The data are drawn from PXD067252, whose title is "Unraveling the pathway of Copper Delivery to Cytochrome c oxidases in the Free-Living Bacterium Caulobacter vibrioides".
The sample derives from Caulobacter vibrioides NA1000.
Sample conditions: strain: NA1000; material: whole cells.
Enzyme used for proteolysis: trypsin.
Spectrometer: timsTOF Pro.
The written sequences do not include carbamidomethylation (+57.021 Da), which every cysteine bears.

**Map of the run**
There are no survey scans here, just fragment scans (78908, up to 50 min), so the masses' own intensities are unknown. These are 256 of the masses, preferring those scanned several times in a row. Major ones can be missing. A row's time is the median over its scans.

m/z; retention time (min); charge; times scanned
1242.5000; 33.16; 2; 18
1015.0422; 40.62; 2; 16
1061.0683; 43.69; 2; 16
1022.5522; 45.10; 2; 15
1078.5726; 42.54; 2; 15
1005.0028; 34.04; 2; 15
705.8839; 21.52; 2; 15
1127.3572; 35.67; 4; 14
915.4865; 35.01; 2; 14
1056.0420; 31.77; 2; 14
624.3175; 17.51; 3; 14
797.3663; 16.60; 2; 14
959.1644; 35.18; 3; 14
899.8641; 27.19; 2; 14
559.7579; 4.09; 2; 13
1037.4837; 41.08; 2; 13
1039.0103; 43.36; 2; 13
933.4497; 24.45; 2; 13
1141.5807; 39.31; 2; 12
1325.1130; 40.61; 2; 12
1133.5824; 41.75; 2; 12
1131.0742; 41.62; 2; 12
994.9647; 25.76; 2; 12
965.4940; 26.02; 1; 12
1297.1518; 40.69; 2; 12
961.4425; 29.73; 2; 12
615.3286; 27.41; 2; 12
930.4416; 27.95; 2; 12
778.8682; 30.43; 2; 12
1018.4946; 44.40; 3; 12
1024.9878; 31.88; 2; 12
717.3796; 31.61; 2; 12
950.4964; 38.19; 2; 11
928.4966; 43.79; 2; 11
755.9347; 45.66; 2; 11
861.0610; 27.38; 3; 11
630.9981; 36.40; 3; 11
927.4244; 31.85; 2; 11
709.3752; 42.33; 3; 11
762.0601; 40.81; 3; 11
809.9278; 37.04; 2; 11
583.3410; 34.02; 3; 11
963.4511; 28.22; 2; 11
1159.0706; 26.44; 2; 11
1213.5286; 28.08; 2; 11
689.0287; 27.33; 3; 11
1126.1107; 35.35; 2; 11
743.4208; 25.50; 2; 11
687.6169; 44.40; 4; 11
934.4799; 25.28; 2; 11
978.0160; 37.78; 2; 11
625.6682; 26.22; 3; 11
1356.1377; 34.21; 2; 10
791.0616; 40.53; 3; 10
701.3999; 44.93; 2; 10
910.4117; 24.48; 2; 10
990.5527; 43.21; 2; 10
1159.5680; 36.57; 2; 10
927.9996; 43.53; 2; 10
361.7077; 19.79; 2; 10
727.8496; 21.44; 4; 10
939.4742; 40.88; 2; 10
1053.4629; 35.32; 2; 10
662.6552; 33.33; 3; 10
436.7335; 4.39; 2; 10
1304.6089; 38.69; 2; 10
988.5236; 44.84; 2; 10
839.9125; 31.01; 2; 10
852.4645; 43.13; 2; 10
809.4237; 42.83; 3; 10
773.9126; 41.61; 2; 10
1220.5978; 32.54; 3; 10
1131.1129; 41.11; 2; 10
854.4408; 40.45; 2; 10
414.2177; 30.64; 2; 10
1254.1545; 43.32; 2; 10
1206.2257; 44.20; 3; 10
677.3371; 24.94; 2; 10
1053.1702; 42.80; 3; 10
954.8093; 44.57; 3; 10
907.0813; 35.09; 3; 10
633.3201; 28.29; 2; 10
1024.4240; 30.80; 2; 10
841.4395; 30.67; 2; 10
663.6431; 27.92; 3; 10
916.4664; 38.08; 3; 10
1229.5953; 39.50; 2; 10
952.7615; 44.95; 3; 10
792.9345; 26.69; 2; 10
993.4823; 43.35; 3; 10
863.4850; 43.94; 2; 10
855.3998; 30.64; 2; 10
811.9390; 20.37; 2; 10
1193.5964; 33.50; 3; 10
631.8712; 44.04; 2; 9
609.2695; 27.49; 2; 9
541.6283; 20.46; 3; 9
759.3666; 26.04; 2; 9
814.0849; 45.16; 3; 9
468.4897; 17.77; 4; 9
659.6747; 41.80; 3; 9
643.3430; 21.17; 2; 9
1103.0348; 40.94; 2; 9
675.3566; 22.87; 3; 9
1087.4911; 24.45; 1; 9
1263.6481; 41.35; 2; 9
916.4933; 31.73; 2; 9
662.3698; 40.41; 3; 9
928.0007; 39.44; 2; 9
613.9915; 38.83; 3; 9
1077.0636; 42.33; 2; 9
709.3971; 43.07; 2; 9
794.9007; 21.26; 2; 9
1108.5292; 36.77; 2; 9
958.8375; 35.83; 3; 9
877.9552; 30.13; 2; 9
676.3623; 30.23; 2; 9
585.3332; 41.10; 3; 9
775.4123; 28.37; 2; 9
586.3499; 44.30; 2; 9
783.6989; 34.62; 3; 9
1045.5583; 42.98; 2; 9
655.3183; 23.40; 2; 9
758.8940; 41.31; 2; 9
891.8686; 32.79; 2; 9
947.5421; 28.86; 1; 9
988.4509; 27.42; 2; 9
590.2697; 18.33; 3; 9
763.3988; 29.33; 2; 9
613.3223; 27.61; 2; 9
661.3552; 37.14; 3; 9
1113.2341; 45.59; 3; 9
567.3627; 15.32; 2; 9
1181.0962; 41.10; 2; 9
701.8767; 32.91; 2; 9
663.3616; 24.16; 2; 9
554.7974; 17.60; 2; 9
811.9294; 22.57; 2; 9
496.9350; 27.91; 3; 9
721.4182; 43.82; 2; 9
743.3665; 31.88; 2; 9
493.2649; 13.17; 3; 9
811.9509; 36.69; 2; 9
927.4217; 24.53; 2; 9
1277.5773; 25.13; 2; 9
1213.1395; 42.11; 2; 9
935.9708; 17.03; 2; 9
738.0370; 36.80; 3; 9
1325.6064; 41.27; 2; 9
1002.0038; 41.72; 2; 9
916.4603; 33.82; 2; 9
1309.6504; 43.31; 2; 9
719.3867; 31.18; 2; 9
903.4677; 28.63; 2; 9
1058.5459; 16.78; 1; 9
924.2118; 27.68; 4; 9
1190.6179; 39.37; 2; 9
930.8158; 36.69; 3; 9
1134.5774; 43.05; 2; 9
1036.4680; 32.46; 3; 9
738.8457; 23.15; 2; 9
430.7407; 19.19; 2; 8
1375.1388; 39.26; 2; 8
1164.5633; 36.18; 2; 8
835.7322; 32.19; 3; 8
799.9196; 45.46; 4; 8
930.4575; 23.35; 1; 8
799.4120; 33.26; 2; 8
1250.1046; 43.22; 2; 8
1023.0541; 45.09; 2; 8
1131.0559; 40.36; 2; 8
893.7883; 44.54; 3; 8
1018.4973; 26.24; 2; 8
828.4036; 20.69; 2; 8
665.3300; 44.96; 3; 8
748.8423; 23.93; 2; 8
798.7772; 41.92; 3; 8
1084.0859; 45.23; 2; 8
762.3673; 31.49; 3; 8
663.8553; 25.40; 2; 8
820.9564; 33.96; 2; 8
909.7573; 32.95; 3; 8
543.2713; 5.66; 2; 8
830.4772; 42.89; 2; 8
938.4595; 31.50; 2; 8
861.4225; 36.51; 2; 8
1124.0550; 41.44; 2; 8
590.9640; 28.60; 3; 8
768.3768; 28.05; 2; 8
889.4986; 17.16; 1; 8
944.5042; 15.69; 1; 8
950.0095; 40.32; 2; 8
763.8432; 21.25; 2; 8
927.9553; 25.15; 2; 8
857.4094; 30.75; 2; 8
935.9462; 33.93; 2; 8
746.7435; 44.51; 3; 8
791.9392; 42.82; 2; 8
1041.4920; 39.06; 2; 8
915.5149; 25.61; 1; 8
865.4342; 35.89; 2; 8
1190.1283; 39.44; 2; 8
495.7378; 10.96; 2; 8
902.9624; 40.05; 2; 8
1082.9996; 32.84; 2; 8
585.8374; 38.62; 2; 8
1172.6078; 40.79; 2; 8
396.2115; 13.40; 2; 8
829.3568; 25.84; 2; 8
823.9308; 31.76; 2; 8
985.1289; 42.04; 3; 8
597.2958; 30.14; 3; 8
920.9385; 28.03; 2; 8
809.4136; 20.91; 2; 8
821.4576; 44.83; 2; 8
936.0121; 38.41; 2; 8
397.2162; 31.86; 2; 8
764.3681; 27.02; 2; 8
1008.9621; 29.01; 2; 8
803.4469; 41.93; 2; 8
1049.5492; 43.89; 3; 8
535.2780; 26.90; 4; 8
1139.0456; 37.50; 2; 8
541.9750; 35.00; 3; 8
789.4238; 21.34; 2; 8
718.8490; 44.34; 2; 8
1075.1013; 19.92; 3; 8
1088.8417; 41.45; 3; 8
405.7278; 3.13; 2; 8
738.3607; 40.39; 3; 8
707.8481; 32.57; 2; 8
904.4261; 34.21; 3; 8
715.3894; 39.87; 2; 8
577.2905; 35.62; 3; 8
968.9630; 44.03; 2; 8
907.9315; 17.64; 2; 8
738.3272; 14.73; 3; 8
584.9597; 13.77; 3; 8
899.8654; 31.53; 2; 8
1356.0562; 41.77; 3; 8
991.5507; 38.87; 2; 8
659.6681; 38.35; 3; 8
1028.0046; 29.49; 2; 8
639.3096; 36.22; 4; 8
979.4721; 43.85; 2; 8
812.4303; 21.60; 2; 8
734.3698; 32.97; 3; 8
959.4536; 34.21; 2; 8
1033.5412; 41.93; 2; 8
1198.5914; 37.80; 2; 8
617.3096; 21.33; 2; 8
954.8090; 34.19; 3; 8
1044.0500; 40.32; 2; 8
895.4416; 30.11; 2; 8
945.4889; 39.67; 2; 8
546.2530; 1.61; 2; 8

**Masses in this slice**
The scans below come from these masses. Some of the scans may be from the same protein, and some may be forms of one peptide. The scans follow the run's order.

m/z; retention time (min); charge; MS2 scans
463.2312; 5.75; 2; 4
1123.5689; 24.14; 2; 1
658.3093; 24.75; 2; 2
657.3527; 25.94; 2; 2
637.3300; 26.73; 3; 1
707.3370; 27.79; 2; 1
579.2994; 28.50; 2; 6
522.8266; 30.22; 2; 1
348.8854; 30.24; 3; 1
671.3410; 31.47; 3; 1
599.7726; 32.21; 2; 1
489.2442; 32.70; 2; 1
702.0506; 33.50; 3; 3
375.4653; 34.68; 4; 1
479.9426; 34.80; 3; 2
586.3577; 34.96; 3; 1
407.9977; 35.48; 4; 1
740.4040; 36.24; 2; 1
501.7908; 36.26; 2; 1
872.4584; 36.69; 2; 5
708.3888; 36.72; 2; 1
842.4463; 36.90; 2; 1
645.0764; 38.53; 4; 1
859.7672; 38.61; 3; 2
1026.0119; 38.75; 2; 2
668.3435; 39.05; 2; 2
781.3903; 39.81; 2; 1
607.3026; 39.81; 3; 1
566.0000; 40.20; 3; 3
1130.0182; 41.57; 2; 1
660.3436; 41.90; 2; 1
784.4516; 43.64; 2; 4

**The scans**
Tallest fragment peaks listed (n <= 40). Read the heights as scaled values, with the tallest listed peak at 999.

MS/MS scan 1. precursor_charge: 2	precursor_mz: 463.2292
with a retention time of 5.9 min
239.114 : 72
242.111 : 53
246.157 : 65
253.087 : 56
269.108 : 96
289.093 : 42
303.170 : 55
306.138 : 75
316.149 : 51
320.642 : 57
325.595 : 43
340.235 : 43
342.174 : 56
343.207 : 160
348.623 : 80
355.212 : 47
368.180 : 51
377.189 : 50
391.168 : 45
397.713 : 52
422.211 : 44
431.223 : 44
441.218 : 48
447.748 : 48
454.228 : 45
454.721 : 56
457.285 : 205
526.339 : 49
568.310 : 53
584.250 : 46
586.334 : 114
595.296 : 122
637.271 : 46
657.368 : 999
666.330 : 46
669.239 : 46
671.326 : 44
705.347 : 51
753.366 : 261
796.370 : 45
Assigned peaks: 246.16 (y2 +AR), 343.21 (y3 +P), 595.30 (y5 +HD), 666.33 (y6 +A), 753.37 (y7 +S), 377.19 (y7++), 441.22 (y4-NH3), 368.18 (y7-H2O++), 242.11 (b3-H2O), 454.23 (precursor-H2O++), 454.72 (precursor-NH3++)
Interpretation: TASAHDPAR, probability 99%
Source protein: Aspartate carbamoyltransferase catalytic subunit (pyrB, Q9A5K4)

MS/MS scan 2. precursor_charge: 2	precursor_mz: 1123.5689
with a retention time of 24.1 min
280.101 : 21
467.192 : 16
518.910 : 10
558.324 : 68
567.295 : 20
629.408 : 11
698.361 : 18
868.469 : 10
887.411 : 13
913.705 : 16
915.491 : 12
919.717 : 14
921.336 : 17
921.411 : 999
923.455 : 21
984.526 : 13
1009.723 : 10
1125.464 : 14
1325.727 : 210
Assigned peaks: no assignments
Interpretation: none found

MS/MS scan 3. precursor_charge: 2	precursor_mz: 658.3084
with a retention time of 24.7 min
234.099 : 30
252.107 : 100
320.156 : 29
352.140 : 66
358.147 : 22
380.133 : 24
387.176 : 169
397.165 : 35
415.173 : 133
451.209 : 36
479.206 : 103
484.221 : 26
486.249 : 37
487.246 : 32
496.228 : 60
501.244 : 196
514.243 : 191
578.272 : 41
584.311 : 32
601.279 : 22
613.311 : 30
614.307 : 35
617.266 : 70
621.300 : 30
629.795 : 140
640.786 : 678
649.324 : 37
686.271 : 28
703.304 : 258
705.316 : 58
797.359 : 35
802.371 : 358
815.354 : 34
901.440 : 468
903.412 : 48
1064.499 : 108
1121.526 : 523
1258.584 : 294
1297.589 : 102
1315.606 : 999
Assigned peaks: 501.24 (y3 +YYR), 703.30 (y5 +SD), 802.37 (y6 +V), 901.44 (y7 +V), 1064.50 (y8 +Y), 1121.53 (y9 +G), 1258.58 (y10 +H), 629.80 (y10++), 252.11 (b3 +GHG), 415.17 (b4 +Y), 514.24 (b5 +V), 613.31 (b6 +V), 484.22 (y3-NH3), 686.27 (y5-NH3), 234.10 (b3-H2O), 397.17 (b4-H2O), 496.23 (b5-H2O), 797.36 (b8-H2O), 387.18 (a4), 486.25 (a5), 1315.61 (precursor)
Interpretation: GHGYVVSDYYR, probability 99%
Source protein: Uncharacterized protein (CCNA_02517, A0A0H3CAV6)

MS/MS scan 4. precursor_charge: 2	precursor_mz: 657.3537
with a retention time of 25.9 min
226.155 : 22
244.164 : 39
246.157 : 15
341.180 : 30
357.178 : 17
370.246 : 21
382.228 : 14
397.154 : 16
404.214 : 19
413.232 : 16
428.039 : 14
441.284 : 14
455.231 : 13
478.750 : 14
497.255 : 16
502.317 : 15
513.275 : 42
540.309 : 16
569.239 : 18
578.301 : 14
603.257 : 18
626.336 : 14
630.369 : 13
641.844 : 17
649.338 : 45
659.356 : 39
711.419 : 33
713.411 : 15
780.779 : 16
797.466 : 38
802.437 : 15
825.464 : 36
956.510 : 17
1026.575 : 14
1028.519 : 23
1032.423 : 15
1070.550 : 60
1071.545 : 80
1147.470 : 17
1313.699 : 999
Assigned peaks: 244.16 (y2 +PK), 513.28 (b5), 711.42 (b7 +VV), 825.46 (b8 +N), 413.23 (b8++), 956.51 (b9 +M), 478.75 (b9++), 1070.55 (b10 +N), 226.16 (y2-H2O), 341.18 (y3-NH3), 797.47 (a8), 1313.70 (precursor), 1071.55 (b10 13C)
Interpretation: RLGADVVNMNPK, probability 90%
Source protein: Aspartate carbamoyltransferase catalytic subunit (pyrB, Q9A5K4)

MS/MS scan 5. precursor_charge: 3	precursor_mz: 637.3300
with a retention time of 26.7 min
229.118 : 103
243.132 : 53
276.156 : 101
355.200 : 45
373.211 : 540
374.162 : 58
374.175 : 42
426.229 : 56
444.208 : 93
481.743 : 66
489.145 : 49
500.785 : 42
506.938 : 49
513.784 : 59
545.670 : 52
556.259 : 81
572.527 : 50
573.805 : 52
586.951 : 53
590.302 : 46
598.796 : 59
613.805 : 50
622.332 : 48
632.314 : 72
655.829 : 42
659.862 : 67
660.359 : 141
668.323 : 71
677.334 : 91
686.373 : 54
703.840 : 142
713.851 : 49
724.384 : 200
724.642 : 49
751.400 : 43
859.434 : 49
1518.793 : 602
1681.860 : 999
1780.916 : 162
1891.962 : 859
Assigned peaks: 276.16 (y2 +EK), 373.21 (y3 +P), 686.37 (y6 +EAI), 659.86 (y11++), 724.38 (y12++ +E), 1518.79 (y13 +A), 506.94 (y13+++), 1681.86 (y14 +Y), 1780.92 (y15 +V), 229.12 (b2 +EV), 556.26 (b9++), 677.33 (b11++ +LE), 355.20 (y3-H2O), 374.18 (b3-H2O), 668.32 (b11-H2O++), 703.84 (b12-H2O++), 243.13 (internal-EL)
Interpretation: EVYAEHRPELEAIPEK, probability 99%
Source protein: Carbonic anhydrase (CCNA_03684, A0A0H3CC78)

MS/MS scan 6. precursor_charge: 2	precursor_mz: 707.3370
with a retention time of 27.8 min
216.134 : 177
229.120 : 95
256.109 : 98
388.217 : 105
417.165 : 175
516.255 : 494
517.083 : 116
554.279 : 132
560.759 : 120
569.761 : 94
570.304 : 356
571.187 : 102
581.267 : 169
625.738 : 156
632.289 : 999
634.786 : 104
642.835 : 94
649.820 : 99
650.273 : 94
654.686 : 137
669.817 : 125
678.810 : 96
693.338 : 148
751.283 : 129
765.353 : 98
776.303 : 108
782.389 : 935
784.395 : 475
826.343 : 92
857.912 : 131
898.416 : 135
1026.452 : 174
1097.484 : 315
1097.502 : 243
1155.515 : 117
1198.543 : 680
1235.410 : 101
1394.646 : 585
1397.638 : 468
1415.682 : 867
Assigned peaks: 570.30 (y4), 782.39 (y6 +PD), 1026.45 (y8 +ED), 1097.48 (y9 +A), 1198.54 (y10 +T), 216.13 (b2 +SK), 388.22 (b4 +TA), 632.29 (b6 +ED), 569.76 (b10++), 765.35 (y6-NH3), 826.34 (b8-H2O), 560.76 (b10-H2O++), 417.17 (internal-TAED)
Interpretation: SKTAEDPDFFTR, probability 99%
Source protein: Carbonic anhydrase (CCNA_03684, A0A0H3CC78)

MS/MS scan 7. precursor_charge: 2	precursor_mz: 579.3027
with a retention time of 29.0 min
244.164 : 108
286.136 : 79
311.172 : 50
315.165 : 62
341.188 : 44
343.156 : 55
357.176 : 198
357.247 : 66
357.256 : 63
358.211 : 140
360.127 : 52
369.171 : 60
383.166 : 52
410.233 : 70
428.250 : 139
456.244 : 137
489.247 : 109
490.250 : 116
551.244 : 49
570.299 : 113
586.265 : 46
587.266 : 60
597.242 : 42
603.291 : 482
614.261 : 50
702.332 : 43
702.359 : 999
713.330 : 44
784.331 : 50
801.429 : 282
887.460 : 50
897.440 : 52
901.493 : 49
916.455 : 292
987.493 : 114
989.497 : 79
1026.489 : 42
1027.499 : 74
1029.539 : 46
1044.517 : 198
Assigned peaks: 244.16 (y2 +PK), 358.21 (y3 +N), 489.25 (y4 +M), 603.29 (y5 +N), 702.36 (y6 +V), 801.43 (y7 +V), 916.46 (y8 +D), 987.49 (y9 +A), 1044.52 (y10 +G), 357.18 (b4), 456.24 (b5 +V), 586.27 (y5-NH3), 428.25 (a5), 570.30 (precursor-H2O++)
Interpretation: LGADVVNMNPK, probability 99%
Source protein: Aspartate carbamoyltransferase catalytic subunit (pyrB, Q9A5K4)

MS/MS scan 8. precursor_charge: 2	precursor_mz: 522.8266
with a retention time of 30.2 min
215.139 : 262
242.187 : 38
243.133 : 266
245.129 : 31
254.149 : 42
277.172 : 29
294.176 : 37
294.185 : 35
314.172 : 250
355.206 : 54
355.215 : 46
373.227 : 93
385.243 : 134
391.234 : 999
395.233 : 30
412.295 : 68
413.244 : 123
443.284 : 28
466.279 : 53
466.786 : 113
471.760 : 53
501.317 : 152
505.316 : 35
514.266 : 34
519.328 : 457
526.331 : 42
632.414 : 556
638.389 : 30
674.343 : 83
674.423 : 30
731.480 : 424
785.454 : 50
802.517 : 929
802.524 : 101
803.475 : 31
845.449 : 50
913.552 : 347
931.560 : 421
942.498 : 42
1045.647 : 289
Assigned peaks: 294.19 (y2 +FK), 391.23 (y3 +P), 519.33 (y4 +K), 632.41 (y5 +I), 731.48 (y6 +V), 802.52 (y7 +A), 931.56 (y8 +E), 466.28 (y8++), 243.13 (b2 +IE), 314.17 (b3 +A), 413.24 (b4 +V), 501.32 (y4-H2O), 913.55 (y8-H2O), 395.23 (b4-H2O), 215.14 (a2), 385.24 (a4), 242.19 (internal-IK), 245.13 (internal-PF), 412.30 (internal-AVIK)
Interpretation: IEAVIKPFK, probability 99%
Source protein: Nitrogen regulatory protein P-II (glnB, A0A0H3C8U4)

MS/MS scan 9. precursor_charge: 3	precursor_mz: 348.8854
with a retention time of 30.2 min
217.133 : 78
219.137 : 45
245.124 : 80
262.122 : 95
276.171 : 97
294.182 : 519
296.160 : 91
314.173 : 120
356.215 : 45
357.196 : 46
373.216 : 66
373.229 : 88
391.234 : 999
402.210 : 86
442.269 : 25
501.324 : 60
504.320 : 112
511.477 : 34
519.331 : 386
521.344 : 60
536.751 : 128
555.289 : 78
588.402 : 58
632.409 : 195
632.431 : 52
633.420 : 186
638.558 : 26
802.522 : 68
The same neutral mass as scan 8, at another charge and at about the same time. Recurring here: scan 8's b3, y2, y3, y4, y5 and y7.
Assigned peaks: 294.18 (y2 +FK), 391.23 (y3 +P), 519.33 (y4 +K), 632.41 (y5 +I), 802.52 (y7 +AV), 314.17 (b3 +IEA), 276.17 (y2-H2O), 501.32 (y4-H2O), 296.16 (b3-H2O)
Interpretation: IEAVIKPFK, probability 99%
Source protein: Nitrogen regulatory protein P-II (glnB, A0A0H3C8U4)

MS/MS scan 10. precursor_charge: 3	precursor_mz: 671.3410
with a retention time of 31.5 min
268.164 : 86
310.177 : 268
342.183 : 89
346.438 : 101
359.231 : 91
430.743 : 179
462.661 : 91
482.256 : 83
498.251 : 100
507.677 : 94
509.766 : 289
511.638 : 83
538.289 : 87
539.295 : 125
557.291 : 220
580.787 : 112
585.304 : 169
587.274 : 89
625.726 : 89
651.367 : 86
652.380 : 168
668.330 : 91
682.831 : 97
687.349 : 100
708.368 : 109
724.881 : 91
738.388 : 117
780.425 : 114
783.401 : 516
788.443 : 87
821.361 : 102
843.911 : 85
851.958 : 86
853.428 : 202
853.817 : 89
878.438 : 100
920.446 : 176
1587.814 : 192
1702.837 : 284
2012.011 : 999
Assigned peaks: 310.18 (y2 +YK), 538.29 (y4 +LD), 651.37 (y5 +I), 788.44 (y6 +H), 557.29 (y15+++), 585.30 (b5), 783.40 (b7 +PT), 498.25 (b9++ +PD), 1587.81 (b15), 1702.84 (b16 +D), 2012.01 (precursor)
Interpretation: ADRIEPTPDGTAHILDYK, probability 90%
Source protein: ATP-dependent nuclease subunit B AddB (addB, A0A0H3CC48)

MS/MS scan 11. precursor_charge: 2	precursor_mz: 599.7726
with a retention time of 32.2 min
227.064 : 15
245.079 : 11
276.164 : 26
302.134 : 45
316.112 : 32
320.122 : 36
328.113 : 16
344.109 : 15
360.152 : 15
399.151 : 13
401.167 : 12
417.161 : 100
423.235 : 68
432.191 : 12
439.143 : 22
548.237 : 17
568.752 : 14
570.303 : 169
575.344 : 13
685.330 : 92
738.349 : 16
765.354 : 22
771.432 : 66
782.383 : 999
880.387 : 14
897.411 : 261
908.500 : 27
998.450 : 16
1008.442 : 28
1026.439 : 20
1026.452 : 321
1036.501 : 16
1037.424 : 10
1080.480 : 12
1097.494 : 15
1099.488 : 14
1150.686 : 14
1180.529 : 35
Relative to scan 6, the neutral mass is about 215.13 Da lighter. The peaks in common include that scan's y4, y6, y8 and y9. Shifted by that mass: that scan's b6 to 417.16 (b4 here).
Assigned peaks: 276.16 (y2 +TR), 423.24 (y3 +F), 570.30 (y4 +F), 685.33 (y5 +D), 782.38 (y6 +P), 897.41 (y7 +D), 1026.45 (y8 +E), 1097.49 (y9 +A), 302.13 (b3 +TAE), 417.16 (b4 +D), 765.35 (y6-NH3), 880.39 (y7-NH3), 1008.44 (y8-H2O), 399.15 (b4-H2O), 227.06 (internal-ED-H2O), 245.08 (internal-ED), 316.11 (internal-AED), 328.11 (internal-DPD), 360.15 (internal-PDF)
Interpretation: TAEDPDFFTR, probability 99%
Source protein: Carbonic anhydrase (CCNA_03684, A0A0H3CC78)
Apparently also in the isolation window: FGDIDVLKHPEELRK (3+), giving 320.12 (b3), 548.24 (b5), 771.43 (y6), 908.50 (y7)

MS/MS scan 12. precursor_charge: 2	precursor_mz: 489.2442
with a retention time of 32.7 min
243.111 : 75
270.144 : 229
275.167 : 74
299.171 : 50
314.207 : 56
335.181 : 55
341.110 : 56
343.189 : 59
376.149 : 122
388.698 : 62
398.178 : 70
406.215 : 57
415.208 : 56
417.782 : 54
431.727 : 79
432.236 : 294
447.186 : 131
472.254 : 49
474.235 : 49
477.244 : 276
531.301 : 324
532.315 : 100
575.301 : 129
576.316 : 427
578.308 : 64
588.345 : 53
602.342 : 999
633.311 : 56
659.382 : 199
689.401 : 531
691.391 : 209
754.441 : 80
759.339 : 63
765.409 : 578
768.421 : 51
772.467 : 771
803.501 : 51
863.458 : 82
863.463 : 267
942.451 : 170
Assigned peaks: 432.24 (y3 +WAR), 531.30 (y4 +V), 602.34 (y5 +A), 765.41 (y6 +Y), 431.73 (y7++ +P), 376.15 (b3 +DPY), 447.19 (b4 +A), 415.21 (y3-NH3)
Interpretation: DPYAVWAR, probability 99%
Source protein: ATP-dependent nuclease subunit B AddB (addB, A0A0H3CC48)

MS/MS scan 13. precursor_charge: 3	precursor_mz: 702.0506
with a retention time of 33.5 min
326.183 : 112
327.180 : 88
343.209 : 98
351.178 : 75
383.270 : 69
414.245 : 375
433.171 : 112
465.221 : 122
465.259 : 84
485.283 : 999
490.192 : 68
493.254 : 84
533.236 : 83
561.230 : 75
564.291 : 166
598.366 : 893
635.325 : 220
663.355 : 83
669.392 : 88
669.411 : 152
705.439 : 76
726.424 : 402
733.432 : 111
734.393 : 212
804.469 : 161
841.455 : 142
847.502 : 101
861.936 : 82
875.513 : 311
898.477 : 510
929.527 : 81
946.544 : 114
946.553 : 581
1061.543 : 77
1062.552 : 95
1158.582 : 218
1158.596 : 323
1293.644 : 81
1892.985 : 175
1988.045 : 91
Assigned peaks: 343.21 (y3 +PAR), 414.25 (y4 +A), 485.28 (y5 +A), 598.37 (y6 +L), 669.41 (y7 +A), 726.42 (y8 +G), 841.46 (y9 +D), 898.48 (y10 +G), 1061.54 (y11 +Y), 1158.60 (y12 +P), 383.27 (b4), 733.43 (b7 +VNH), 804.47 (b8 +A), 875.51 (b9 +A), 946.54 (b10 +A), 326.18 (y3-NH3), 1988.05 (y21-NH3), 929.53 (b10-NH3), 465.26 (b10-NH3++), 705.44 (a7), 351.18 (internal-VNH), 433.17 (internal-PYGD), 490.19 (internal-PYGDG), 561.23 (internal-PYGDGA), 1062.55 (y11 13C)
Interpretation: VLVAVNHAAAPYGDGALAAPAR, probability 99%
Source protein: ATP-dependent nuclease subunit B AddB (addB, A0A0H3CC48)

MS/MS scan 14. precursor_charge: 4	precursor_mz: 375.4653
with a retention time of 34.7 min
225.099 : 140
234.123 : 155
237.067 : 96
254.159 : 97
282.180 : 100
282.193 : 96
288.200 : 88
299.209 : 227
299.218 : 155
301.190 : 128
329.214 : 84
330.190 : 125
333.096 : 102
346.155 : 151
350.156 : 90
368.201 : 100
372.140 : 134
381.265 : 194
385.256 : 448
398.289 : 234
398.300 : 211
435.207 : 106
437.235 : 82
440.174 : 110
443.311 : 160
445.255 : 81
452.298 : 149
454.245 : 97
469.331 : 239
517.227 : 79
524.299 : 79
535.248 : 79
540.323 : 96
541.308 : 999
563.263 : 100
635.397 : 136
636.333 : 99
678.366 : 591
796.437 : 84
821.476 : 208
Assigned peaks: 288.20 (y2 +IR), 385.26 (y3 +P), 635.40 (y5 +LH), 821.48 (y6 +W), 541.31 (b5), 678.37 (b6 +H), 299.22 (a3)
Interpretation: RGLVDHWLHPIR, probability 90%
Source protein: Carbonic anhydrase (CCNA_03684, A0A0H3CC78)

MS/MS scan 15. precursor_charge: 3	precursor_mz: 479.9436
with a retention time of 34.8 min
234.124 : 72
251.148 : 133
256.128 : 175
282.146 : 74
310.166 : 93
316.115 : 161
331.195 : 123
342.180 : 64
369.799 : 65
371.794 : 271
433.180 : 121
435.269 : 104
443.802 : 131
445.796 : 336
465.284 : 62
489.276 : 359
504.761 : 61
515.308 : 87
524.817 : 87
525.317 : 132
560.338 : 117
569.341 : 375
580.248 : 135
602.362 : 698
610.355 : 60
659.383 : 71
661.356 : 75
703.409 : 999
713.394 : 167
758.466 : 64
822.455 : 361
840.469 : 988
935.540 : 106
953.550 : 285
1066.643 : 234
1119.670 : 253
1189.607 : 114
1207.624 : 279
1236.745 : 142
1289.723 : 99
Assigned peaks: 489.28 (y5), 602.36 (y6 +L), 703.41 (y7 +T), 840.47 (y8 +H), 953.55 (y9 +L), 1066.64 (y10 +L), 569.34 (y11++ +A), 1236.75 (y12 +V), 822.46 (y8-H2O), 935.54 (y9-H2O), 524.82 (y10-H2O++), 1119.67 (y11-H2O), 560.34 (y11-H2O++), 610.36 (y12-NH3++), 251.15 (internal-LH), 435.27 (internal-ALLH), 465.28 (internal-LLHT)
Interpretation: SNVALLHTLGASVR, probability 99%
Source protein: Aspartate carbamoyltransferase catalytic subunit (pyrB, Q9A5K4)

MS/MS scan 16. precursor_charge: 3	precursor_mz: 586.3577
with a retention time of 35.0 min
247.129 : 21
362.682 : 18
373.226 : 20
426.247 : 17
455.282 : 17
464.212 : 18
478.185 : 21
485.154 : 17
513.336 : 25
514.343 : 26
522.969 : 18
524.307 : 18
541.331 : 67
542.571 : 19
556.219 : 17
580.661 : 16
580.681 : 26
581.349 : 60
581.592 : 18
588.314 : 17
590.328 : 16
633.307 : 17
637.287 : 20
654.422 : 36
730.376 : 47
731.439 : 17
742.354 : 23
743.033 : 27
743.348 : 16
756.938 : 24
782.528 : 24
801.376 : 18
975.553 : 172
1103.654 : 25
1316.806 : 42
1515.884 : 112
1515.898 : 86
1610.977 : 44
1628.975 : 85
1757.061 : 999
Assigned peaks: 731.44 (y6), 975.55 (y8 +PF), 1103.65 (y9 +K), 1515.88 (y13), 1628.98 (y14 +I), 541.33 (b5), 654.42 (b6 +I), 782.53 (b7 +K), 1610.98 (b14), 524.31 (b5-NH3), 580.68 (precursor-NH3+++), 1757.06 (precursor), 373.23 (internal-KPF)
Interpretation: KIEAVIKPFKLDEVK, probability 99%
Source protein: Nitrogen regulatory protein P-II (glnB, A0A0H3C8U4)

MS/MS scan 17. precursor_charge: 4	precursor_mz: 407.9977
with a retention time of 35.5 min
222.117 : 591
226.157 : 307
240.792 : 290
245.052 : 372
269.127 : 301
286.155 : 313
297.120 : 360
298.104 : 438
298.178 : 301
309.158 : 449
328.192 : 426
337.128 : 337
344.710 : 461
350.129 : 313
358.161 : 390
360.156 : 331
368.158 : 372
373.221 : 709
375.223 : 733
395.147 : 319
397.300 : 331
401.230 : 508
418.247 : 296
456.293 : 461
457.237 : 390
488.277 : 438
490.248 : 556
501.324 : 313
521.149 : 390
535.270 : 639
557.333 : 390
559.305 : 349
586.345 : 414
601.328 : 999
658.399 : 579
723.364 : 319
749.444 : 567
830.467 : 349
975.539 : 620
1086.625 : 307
Assigned peaks: 375.22 (y3 +EVK), 490.25 (y4 +D), 975.54 (y8), 488.28 (y8++), 658.40 (y11++ +VIK), 358.16 (internal-LDE), 373.22 (internal-KPF), 601.33 (internal-PFKLD)
Interpretation: IEAVIKPFKLDEVK, probability 90%
Source protein: Nitrogen regulatory protein P-II (glnB, A0A0H3C8U4)

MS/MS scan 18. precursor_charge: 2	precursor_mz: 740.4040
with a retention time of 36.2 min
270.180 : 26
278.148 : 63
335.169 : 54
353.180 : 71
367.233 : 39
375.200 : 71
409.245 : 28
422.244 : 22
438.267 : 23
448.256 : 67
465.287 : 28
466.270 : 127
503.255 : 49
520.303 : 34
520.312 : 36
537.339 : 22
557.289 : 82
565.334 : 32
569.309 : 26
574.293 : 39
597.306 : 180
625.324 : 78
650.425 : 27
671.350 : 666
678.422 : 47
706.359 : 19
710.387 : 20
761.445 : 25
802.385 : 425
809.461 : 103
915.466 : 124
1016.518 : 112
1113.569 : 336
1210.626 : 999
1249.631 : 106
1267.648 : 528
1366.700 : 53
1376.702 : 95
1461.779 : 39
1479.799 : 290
Assigned peaks: 375.20 (y3 +AER), 503.26 (y4 +Q), 574.29 (y5 +A), 671.35 (y6 +P), 802.39 (y7 +M), 915.47 (y8 +L), 1016.52 (y9 +T), 1113.57 (y10 +P), 557.29 (y10++), 1210.63 (y11 +P), 1267.65 (y12 +G), 1366.70 (y13 +V), 270.18 (b3 +LVG), 367.23 (b4 +P), 565.33 (b6 +PT), 678.42 (b7 +L), 809.46 (b8 +M), 597.31 (y11-NH3++), 1249.63 (y12-H2O), 625.32 (y12-H2O++), 537.34 (a6), 650.43 (a7), 1479.80 (precursor), 353.18 (internal-GPPT), 409.25 (internal-PPTL)
Interpretation: LVGPPTLMPAQAER, probability 99%
Source protein: Aspartate carbamoyltransferase catalytic subunit (pyrB, Q9A5K4)

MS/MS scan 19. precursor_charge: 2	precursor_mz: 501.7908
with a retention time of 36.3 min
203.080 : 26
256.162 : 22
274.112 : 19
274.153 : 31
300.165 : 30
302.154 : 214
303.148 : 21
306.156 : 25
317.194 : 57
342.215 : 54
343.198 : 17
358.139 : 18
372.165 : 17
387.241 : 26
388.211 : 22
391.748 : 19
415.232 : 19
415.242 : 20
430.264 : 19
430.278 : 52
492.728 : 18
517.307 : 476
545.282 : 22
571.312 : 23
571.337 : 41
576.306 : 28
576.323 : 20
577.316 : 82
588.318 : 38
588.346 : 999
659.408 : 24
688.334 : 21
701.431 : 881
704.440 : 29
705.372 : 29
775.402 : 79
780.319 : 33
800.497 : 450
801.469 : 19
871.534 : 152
Assigned peaks: 317.19 (y3 +AAR), 430.28 (y4 +L), 517.31 (y5 +S), 588.35 (y6 +A), 701.43 (y7 +L), 800.50 (y8 +V), 871.53 (y9 +A), 302.15 (b3 +MAV), 415.24 (b4 +L), 300.17 (y3-NH3), 342.22 (y7-H2O++), 391.75 (y8-H2O++), 387.24 (a4), 343.20 (internal-ASLA)
Interpretation: MAVLASLAAR, probability 99%
Source protein: Aspartate carbamoyltransferase catalytic subunit (pyrB, Q9A5K4)

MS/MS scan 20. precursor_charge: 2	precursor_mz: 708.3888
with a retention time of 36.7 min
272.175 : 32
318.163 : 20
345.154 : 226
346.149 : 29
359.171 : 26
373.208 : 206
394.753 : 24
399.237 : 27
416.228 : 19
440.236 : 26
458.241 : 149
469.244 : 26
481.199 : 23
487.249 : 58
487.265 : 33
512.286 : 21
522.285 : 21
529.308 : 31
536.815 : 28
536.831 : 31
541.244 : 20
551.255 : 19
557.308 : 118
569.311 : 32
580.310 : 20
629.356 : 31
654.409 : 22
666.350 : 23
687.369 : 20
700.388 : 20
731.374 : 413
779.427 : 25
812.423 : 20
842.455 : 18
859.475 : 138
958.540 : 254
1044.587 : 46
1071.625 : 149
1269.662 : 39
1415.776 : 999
Assigned peaks: 373.21 (y3 +PEK), 487.25 (y4 +N), 731.37 (y6 +PF), 859.48 (y7 +K), 958.54 (y8 +V), 1071.63 (y9 +I), 629.36 (y10++ +W), 345.15 (b3 +TGW), 458.24 (b4 +I), 557.31 (b5 +V), 522.29 (b9++), 1269.66 (b11 +PE), 469.24 (y4-H2O), 842.46 (y7-NH3), 440.24 (b4-H2O), 1415.78 (precursor), 359.17 (internal-PFN), 399.24 (internal-WIV), 487.27 (internal-KPFN)
Interpretation: TGWIVKPFNPEK, probability 99%
Source protein: Chemotaxis receiver domain protein cheYI (cheYI, A0A0H3C4N9)

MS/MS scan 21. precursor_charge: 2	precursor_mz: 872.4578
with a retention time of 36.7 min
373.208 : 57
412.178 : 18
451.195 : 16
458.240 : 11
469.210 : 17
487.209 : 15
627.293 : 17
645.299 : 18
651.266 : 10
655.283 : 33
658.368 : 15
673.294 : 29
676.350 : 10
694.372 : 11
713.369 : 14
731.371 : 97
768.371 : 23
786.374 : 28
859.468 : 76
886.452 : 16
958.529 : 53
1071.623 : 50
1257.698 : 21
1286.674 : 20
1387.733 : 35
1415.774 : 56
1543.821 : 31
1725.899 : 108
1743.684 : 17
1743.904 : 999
Relative to scan 20, this peptide measures about 328.14 Da heavier. Shared peaks include that scan's y3, y6, y7, y8 and y9. Shifted by that mass: scan 20's b3 to 673.29 (b7 here), b4 to 786.37 (b8 here).
Assigned peaks: 373.21 (y3 +PEK), 731.37 (y6 +PFN), 859.47 (y7 +K), 958.53 (y8 +V), 1071.62 (y9 +I), 1257.70 (y10 +W), 1415.77 (y12 +TG), 1543.82 (y14 +GA), 487.21 (b6), 673.29 (b7 +W), 786.37 (b8 +I), 713.37 (y6-H2O), 412.18 (b5-H2O), 469.21 (b6-H2O), 655.28 (b7-H2O), 768.37 (b8-H2O), 645.30 (a7), 1743.90 (precursor), 458.24 (internal-TGWI)
Interpretation: EAGATGWIVKPFNPEK, probability 99%
Source protein: Chemotaxis receiver domain protein cheYI (cheYI, A0A0H3C4N9)

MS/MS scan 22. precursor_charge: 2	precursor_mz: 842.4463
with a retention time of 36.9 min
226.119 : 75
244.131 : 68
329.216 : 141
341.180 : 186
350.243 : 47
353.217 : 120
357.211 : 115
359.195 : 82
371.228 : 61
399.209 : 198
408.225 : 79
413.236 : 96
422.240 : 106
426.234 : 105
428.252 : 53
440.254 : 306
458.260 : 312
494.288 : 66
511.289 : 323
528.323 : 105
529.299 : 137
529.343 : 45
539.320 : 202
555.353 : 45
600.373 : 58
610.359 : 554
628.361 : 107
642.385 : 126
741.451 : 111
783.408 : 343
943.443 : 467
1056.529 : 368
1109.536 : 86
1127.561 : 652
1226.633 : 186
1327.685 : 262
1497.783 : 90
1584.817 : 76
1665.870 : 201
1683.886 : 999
Assigned peaks: 399.21 (y3 +HSR), 783.41 (y7), 943.44 (y8 +C), 1056.53 (y9 +I), 1127.56 (y10 +A), 1226.63 (y11 +V), 1327.69 (y12 +T), 1497.78 (y14 +GL), 1584.82 (y15 +S), 244.13 (b3 +VSG), 357.21 (b4 +L), 458.26 (b5 +T), 628.36 (b7 +VA), 741.45 (b8 +I), 494.29 (y4-H2O), 226.12 (b3-H2O), 440.25 (b5-H2O), 539.32 (b6-H2O), 610.36 (b7-H2O), 329.22 (a4), 600.37 (a7), 1683.89 (precursor), 359.20 (internal-SGLT), 371.23 (internal-GLTV)
Interpretation: VSGLTVAICGDVLHSR, probability 99%
Source protein: Aspartate carbamoyltransferase catalytic subunit (pyrB, Q9A5K4)

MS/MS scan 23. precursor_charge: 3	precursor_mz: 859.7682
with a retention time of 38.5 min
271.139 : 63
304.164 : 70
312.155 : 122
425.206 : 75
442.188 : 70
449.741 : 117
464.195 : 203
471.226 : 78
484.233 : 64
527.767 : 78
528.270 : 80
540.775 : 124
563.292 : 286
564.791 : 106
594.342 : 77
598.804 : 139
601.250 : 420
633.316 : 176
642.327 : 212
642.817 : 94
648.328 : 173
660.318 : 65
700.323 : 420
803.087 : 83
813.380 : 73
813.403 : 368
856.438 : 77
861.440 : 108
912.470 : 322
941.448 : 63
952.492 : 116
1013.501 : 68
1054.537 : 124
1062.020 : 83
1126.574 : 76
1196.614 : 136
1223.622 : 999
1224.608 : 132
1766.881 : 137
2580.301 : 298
Assigned peaks: 304.16 (y2 +ER), 464.20 (y3 +C), 601.25 (y4 +H), 700.32 (y5 +V), 813.40 (y6 +L), 912.47 (y7 +V), 1126.57 (y9 +DV), 1223.62 (y10 +P), 1054.54 (b10), 527.77 (b10++), 563.29 (b11++ +A), 1196.61 (b12 +A), 598.80 (b12++), 642.33 (b13++ +S), 633.32 (b13-H2O++), 312.16 (internal-PDV), 528.27 (b10++ 13C)
Interpretation: IGLTAHDFAQAASAPDVVLVHCER, probability 99%
Source protein: ATP-dependent nuclease subunit B AddB (addB, A0A0H3CC48)

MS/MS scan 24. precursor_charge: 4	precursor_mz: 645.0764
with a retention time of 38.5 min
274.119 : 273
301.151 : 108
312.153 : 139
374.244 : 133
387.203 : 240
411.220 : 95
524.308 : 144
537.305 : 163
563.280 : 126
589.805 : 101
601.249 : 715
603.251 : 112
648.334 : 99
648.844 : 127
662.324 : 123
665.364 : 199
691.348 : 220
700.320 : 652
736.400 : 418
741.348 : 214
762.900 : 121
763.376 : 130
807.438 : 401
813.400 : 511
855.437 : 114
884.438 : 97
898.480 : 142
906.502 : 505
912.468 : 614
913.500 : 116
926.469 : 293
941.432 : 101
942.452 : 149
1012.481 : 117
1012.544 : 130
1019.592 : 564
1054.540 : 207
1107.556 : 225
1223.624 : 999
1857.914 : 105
Same neutral mass as scan 23, at another charge and at about the same time. The peaks in common include that scan's b10, b11++, y4, y5, y6, y7 and y10.
Assigned peaks: 601.25 (y4), 700.32 (y5 +V), 813.40 (y6 +L), 912.47 (y7 +V), 1223.62 (y10 +PDV), 691.35 (y12++ +SA), 662.32 (y18+++), 855.44 (b8), 926.47 (b9 +A), 1054.54 (b10 +Q), 563.28 (b11++ +A), 1107.56 (b11-H2O), 589.81 (b12-H2O++), 898.48 (a9), 301.15 (internal-AASA), 312.15 (internal-PDV), 524.31 (internal-PDVVL)
Interpretation: IGLTAHDFAQAASAPDVVLVHCER, probability 90%
Source protein: ATP-dependent nuclease subunit B AddB (addB, A0A0H3CC48)

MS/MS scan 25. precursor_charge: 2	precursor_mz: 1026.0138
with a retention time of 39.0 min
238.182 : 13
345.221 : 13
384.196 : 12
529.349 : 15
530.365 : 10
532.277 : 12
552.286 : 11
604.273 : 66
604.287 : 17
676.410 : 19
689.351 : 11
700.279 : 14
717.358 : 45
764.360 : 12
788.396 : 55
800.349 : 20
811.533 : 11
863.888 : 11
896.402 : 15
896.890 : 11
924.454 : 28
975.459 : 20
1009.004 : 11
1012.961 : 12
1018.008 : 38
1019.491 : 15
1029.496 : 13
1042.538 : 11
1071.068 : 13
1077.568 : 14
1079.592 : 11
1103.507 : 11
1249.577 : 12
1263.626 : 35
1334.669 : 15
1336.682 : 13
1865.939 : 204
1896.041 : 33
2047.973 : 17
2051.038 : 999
Assigned peaks: 345.22 (y3 +GLR), 529.35 (y5 +IA), 676.41 (y6 +F), 1077.57 (y11), 1263.63 (y13 +GE), 1334.67 (y14 +A), 1865.94 (y19), 604.27 (b6), 717.36 (b7 +I), 788.40 (b8 +A), 1103.51 (b11 +GEE), 924.45 (y19-H2O++), 532.28 (internal-PTGYI)
Interpretation: GQPTGYIAGEEGSGAFIAGLR, probability 90%
Source protein: Cell envelope integrity protein EipA (eipA, A0A0H3C6G3)

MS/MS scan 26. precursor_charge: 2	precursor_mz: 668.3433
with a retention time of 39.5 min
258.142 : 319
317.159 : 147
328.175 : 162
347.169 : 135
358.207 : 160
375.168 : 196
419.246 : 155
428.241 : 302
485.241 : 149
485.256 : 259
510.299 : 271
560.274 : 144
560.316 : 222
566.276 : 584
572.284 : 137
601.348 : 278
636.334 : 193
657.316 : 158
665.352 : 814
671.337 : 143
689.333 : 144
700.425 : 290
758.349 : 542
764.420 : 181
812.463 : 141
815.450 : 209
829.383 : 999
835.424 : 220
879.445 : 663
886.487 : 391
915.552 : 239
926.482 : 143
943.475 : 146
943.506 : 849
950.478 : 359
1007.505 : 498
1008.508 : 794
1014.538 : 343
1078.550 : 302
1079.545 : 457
Assigned peaks: 419.25 (y3 +MLR), 566.28 (y4 +M[+15.9949]), 665.35 (y5 +V), 764.42 (y6 +V), 879.45 (y7 +D), 950.48 (y8 +A), 1007.51 (y9 +G), 1078.55 (y10 +A), 258.14 (b3 +SGL), 671.34 (b8), 601.35 (y5-CH4SO), 815.45 (y7-CH4SO), 886.49 (y8-CH4SO), 943.51 (y9-CH4SO), 1014.54 (y10-CH4SO)
Interpretation: SGLAGADVVM[+15.9949]MLR, probability 85% or SGLAGADVVMM[+15.9949]LR, probability 10%
The site of the modification is ambiguous.
Source protein: Aspartate carbamoyltransferase catalytic subunit (pyrB, Q9A5K4)

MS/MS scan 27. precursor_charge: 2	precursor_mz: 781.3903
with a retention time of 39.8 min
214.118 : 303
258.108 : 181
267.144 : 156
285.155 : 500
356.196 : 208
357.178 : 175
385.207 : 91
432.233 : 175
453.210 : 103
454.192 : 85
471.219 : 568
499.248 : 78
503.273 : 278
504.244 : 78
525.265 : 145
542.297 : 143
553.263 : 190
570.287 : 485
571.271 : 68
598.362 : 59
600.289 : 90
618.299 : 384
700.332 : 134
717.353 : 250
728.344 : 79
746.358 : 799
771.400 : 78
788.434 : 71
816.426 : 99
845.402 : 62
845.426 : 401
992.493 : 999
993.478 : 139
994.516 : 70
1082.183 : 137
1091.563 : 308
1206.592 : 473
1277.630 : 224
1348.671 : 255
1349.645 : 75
Assigned peaks: 432.23 (y3 +WAR), 503.27 (y4 +A), 618.30 (y5 +D), 746.36 (y6 +Q), 845.43 (y7 +V), 992.49 (y8 +F), 1091.56 (y9 +V), 1206.59 (y10 +D), 1277.63 (y11 +A), 1348.67 (y12 +A), 214.12 (b2 +NV), 285.16 (b3 +A), 356.20 (b4 +A), 471.22 (b5 +D), 570.29 (b6 +V), 717.35 (b7 +F), 816.43 (b8 +V), 600.29 (y5-H2O), 728.34 (y6-H2O), 267.14 (b3-H2O), 453.21 (b5-H2O), 454.19 (b5-NH3), 553.26 (b6-NH3), 700.33 (b7-NH3), 788.43 (a8), 258.11 (internal-AAD), 357.18 (internal-VAAD)
Interpretation: NVAADVFVQDAWAR, probability 99%
Source protein: Carbonic anhydrase (CCNA_03684, A0A0H3CC78)

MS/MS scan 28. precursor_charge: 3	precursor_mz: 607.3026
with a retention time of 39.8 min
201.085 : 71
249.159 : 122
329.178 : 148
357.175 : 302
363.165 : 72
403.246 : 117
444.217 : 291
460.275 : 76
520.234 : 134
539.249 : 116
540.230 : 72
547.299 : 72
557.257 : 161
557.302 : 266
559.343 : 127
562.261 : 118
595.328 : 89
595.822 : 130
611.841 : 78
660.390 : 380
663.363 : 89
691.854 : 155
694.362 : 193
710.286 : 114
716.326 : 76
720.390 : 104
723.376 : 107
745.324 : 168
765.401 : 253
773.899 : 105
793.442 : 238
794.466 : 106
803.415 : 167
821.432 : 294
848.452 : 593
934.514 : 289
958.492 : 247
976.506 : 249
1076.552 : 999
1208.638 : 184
Assigned peaks: 460.28 (y4), 559.34 (y5 +V), 660.39 (y6 +T), 848.45 (y8 +GM), 976.51 (y9 +Q), 201.09 (b2 +EA), 557.26 (b5 +LQD), 745.32 (b7 +MG), 329.18 (y3-H2O), 958.49 (y9-H2O), 539.25 (b5-H2O), 540.23 (b5-NH3), 357.18 (internal-LQD)
Interpretation: EALQDMGVQGMTVLEAK, probability 99%
Source protein: Nitrogen regulatory protein P-II (glnB, A0A0H3C8U4)
Apparently also in the isolation window: LYQDILPDVAHLPGDR (3+), giving 444.22 (y4), 520.23 (b4), 557.30 (y5), 694.36 (y6), 765.40 (y7), 1076.55 (y10)

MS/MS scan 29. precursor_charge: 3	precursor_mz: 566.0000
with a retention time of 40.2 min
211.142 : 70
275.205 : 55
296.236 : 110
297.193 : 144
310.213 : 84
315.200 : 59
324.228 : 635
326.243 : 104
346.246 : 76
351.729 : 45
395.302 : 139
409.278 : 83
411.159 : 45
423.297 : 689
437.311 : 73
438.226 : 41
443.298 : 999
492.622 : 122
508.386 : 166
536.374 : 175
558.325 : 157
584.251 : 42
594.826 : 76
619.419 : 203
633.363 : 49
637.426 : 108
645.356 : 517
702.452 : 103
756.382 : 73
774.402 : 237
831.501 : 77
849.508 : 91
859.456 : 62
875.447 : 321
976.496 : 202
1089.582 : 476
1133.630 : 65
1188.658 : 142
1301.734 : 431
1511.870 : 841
Assigned peaks: 275.21 (y2 +KK), 346.25 (y3 +A), 443.30 (y4 +P), 558.33 (y5 +D), 645.36 (y6 +S), 774.40 (y7 +E), 875.45 (y8 +T), 438.23 (y8++), 976.50 (y9 +T), 1089.58 (y10 +L), 1188.66 (y11 +V), 594.83 (y11++), 1301.73 (y12 +L), 1511.87 (y14 +PI), 211.14 (internal-IP), 297.19 (internal-PAK), 324.23 (internal-IPI), 326.24 (internal-ILV), 423.30 (internal-PILV), 437.31 (internal-IPIL), 637.43 (internal-PILVLT)
Interpretation: AIPILVLTTESDPAKK, probability 99%
Source protein: Chemotaxis receiver domain protein cheYI (cheYI, A0A0H3C4N9)

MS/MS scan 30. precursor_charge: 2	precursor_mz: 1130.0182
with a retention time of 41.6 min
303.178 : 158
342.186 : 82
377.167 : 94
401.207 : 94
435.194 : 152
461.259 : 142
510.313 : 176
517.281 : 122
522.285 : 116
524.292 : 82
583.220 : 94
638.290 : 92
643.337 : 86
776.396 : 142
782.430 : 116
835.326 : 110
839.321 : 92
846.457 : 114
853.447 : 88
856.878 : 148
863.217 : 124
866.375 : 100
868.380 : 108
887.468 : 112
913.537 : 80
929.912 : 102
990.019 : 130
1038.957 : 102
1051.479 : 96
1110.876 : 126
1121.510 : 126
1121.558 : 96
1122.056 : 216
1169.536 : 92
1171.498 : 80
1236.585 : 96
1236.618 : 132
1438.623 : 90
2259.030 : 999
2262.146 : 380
Assigned peaks: 377.17 (y3 +DDK), 638.29 (y5 +NF), 866.38 (y7 +EV), 1236.59 (y10 +QIE), 929.91 (y15++), 401.21 (b4), 776.40 (b7 +FLD), 643.34 (b6-H2O), 1121.51 (precursor-NH3++), 2259.03 (precursor)
Interpretation: ALSEFLDSCQIEEVNFDDK, probability 90%
Source protein: ATP-dependent nuclease subunit B AddB (addB, A0A0H3CC48)

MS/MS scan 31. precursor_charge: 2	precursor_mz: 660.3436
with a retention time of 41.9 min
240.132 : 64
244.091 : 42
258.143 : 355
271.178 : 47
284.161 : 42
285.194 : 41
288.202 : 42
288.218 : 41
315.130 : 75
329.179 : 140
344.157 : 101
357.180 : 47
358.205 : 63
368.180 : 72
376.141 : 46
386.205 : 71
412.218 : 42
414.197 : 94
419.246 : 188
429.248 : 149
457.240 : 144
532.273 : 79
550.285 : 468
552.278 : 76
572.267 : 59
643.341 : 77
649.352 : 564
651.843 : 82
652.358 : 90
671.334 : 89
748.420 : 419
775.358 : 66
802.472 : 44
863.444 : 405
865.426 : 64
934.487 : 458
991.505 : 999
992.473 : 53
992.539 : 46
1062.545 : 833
Against scan 26, this peptide measures about 16.00 Da lighter. The peaks in common include scan 26's b3, b8 and y3. Shifted by that mass: scan 26's y4 to 550.29, y5 to 649.35, y6 to 748.42, y7 to 863.44, y8 to 934.49.
Assigned peaks: 288.20 (y2 +LR), 419.25 (y3 +M), 550.29 (y4 +M), 649.35 (y5 +V), 748.42 (y6 +V), 863.44 (y7 +D), 934.49 (y8 +A), 991.51 (y9 +G), 1062.55 (y10 +A), 258.14 (b3 +SGL), 329.18 (b4 +A), 386.21 (b5 +G), 457.24 (b6 +A), 572.27 (b7 +D), 671.33 (b8 +V), 271.18 (y2-NH3), 532.27 (y4-H2O), 240.13 (b3-H2O), 429.25 (a6), 643.34 (a8), 244.09 (internal-GAD), 315.13 (internal-AGAD)
Interpretation: SGLAGADVVMMLR, probability 99%
Source protein: Aspartate carbamoyltransferase catalytic subunit (pyrB, Q9A5K4)

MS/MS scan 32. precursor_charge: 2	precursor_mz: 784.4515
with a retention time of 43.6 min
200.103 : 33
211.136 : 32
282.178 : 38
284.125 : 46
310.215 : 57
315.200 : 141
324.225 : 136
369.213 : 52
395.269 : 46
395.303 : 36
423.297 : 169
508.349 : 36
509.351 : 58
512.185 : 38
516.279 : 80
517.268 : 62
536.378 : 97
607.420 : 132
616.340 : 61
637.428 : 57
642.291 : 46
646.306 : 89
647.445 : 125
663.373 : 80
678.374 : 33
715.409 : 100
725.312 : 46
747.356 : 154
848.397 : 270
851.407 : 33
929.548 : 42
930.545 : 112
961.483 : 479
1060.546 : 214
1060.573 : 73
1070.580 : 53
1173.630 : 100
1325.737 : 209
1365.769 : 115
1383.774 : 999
Relative to scan 29, this peptide measures about 128.09 Da lighter. Shifted by that mass: scan 29's y4 to 315.20 (y3 here), y6 to 517.27 (y5 here), y7 to 646.31 (y6 here), y8 to 747.36 (y7 here), y9 to 848.40 (y8 here).
Assigned peaks: 315.20 (y3 +PAK), 517.27 (y5 +SD), 646.31 (y6 +E), 747.36 (y7 +T), 848.40 (y8 +T), 961.48 (y9 +L), 1060.55 (y10 +V), 1173.63 (y11 +L), 1383.77 (y13 +PI), 282.18 (b3 +AIP), 395.27 (b4 +I), 508.35 (b5 +L), 607.42 (b6 +V), 1365.77 (y13-H2O), 284.13 (internal-DPA), 423.30 (internal-PILV), 536.38 (internal-PILVL), 637.43 (internal-PILVLT)
Interpretation: AIPILVLTTESDPAK, probability 99%
Source protein: Chemotaxis receiver domain protein cheYI (cheYI, A0A0H3C4N9)

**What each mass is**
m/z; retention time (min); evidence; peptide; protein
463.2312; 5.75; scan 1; TASAHDPAR; pyrB
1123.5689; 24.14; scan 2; unknown; -
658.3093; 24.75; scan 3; GHGYVVSDYYR; Uncharacterized protein (A0A0H3CAV6)
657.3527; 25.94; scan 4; RLGADVVNMNPK; pyrB
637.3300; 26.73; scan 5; EVYAEHRPELEAIPEK; Carbonic anhydrase (A0A0H3CC78)
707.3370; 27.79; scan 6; SKTAEDPDFFTR; Carbonic anhydrase (A0A0H3CC78)
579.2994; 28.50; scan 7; LGADVVNMNPK; pyrB
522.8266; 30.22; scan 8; IEAVIKPFK; glnB
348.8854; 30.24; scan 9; IEAVIKPFK; glnB
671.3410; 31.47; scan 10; ADRIEPTPDGTAHILDYK; addB
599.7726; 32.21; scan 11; TAEDPDFFTR; Carbonic anhydrase (A0A0H3CC78)
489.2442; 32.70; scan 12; DPYAVWAR; addB
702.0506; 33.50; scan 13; VLVAVNHAAAPYGDGALAAPAR; addB
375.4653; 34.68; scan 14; RGLVDHWLHPIR; Carbonic anhydrase (A0A0H3CC78)
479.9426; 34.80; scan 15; SNVALLHTLGASVR; pyrB
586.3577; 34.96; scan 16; KIEAVIKPFKLDEVK; glnB
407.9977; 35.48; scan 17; IEAVIKPFKLDEVK; glnB
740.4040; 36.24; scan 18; LVGPPTLMPAQAER; pyrB
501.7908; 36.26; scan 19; MAVLASLAAR; pyrB
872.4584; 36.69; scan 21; EAGATGWIVKPFNPEK; cheYI
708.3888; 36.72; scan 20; TGWIVKPFNPEK; cheYI
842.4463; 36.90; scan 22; VSGLTVAICGDVLHSR; pyrB
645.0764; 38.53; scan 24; IGLTAHDFAQAASAPDVVLVHCER; addB
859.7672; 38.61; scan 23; IGLTAHDFAQAASAPDVVLVHCER; addB
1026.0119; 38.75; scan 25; GQPTGYIAGEEGSGAFIAGLR; eipA
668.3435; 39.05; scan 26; SGLAGADVVM[+15.9949]MLR (site uncertain); pyrB
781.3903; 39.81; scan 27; NVAADVFVQDAWAR; Carbonic anhydrase (A0A0H3CC78)
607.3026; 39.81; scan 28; EALQDMGVQGMTVLEAK; glnB
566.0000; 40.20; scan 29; AIPILVLTTESDPAKK; cheYI
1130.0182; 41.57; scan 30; ALSEFLDSCQIEEVNFDDK; addB
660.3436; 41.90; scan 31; SGLAGADVVMMLR; pyrB
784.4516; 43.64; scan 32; AIPILVLTTESDPAK; cheYI

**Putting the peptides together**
- Scans 1, 4, 7, 15, 18, 19, 22, 26 and 31: 8 peptides of Aspartate carbamoyltransferase catalytic subunit (pyrB, Q9A5K4). These scans cover residues 2-10, 89-100, 174-189, 193-220, 231-243 and 317-326 of its 332 residues.
- Scans 5, 6, 11, 14 and 27: 5 peptides of Carbonic anhydrase (CCNA_03684, A0A0H3CC78). These scans cover residues 15-26, 111-138 and 156-169 of its 222 residues.
- Scans 8, 9, 16, 17 and 28: 4 peptides of Nitrogen regulatory protein P-II (glnB, A0A0H3C8U4). These scans cover residues 3-34 of its 112 residues.
- Scans 10, 12, 13, 23, 24 and 30: 5 peptides of ATP-dependent nuclease subunit B AddB (addB, A0A0H3CC48). These scans cover residues 139-157, 487-508, 633-656, 731-738 and 854-871 of its 996 residues.
- Scans 20, 21, 29 and 32: 4 peptides of Chemotaxis receiver domain protein cheYI (cheYI, A0A0H3C4N9). These scans cover residues 76-91 and 96-111 of its 121 residues.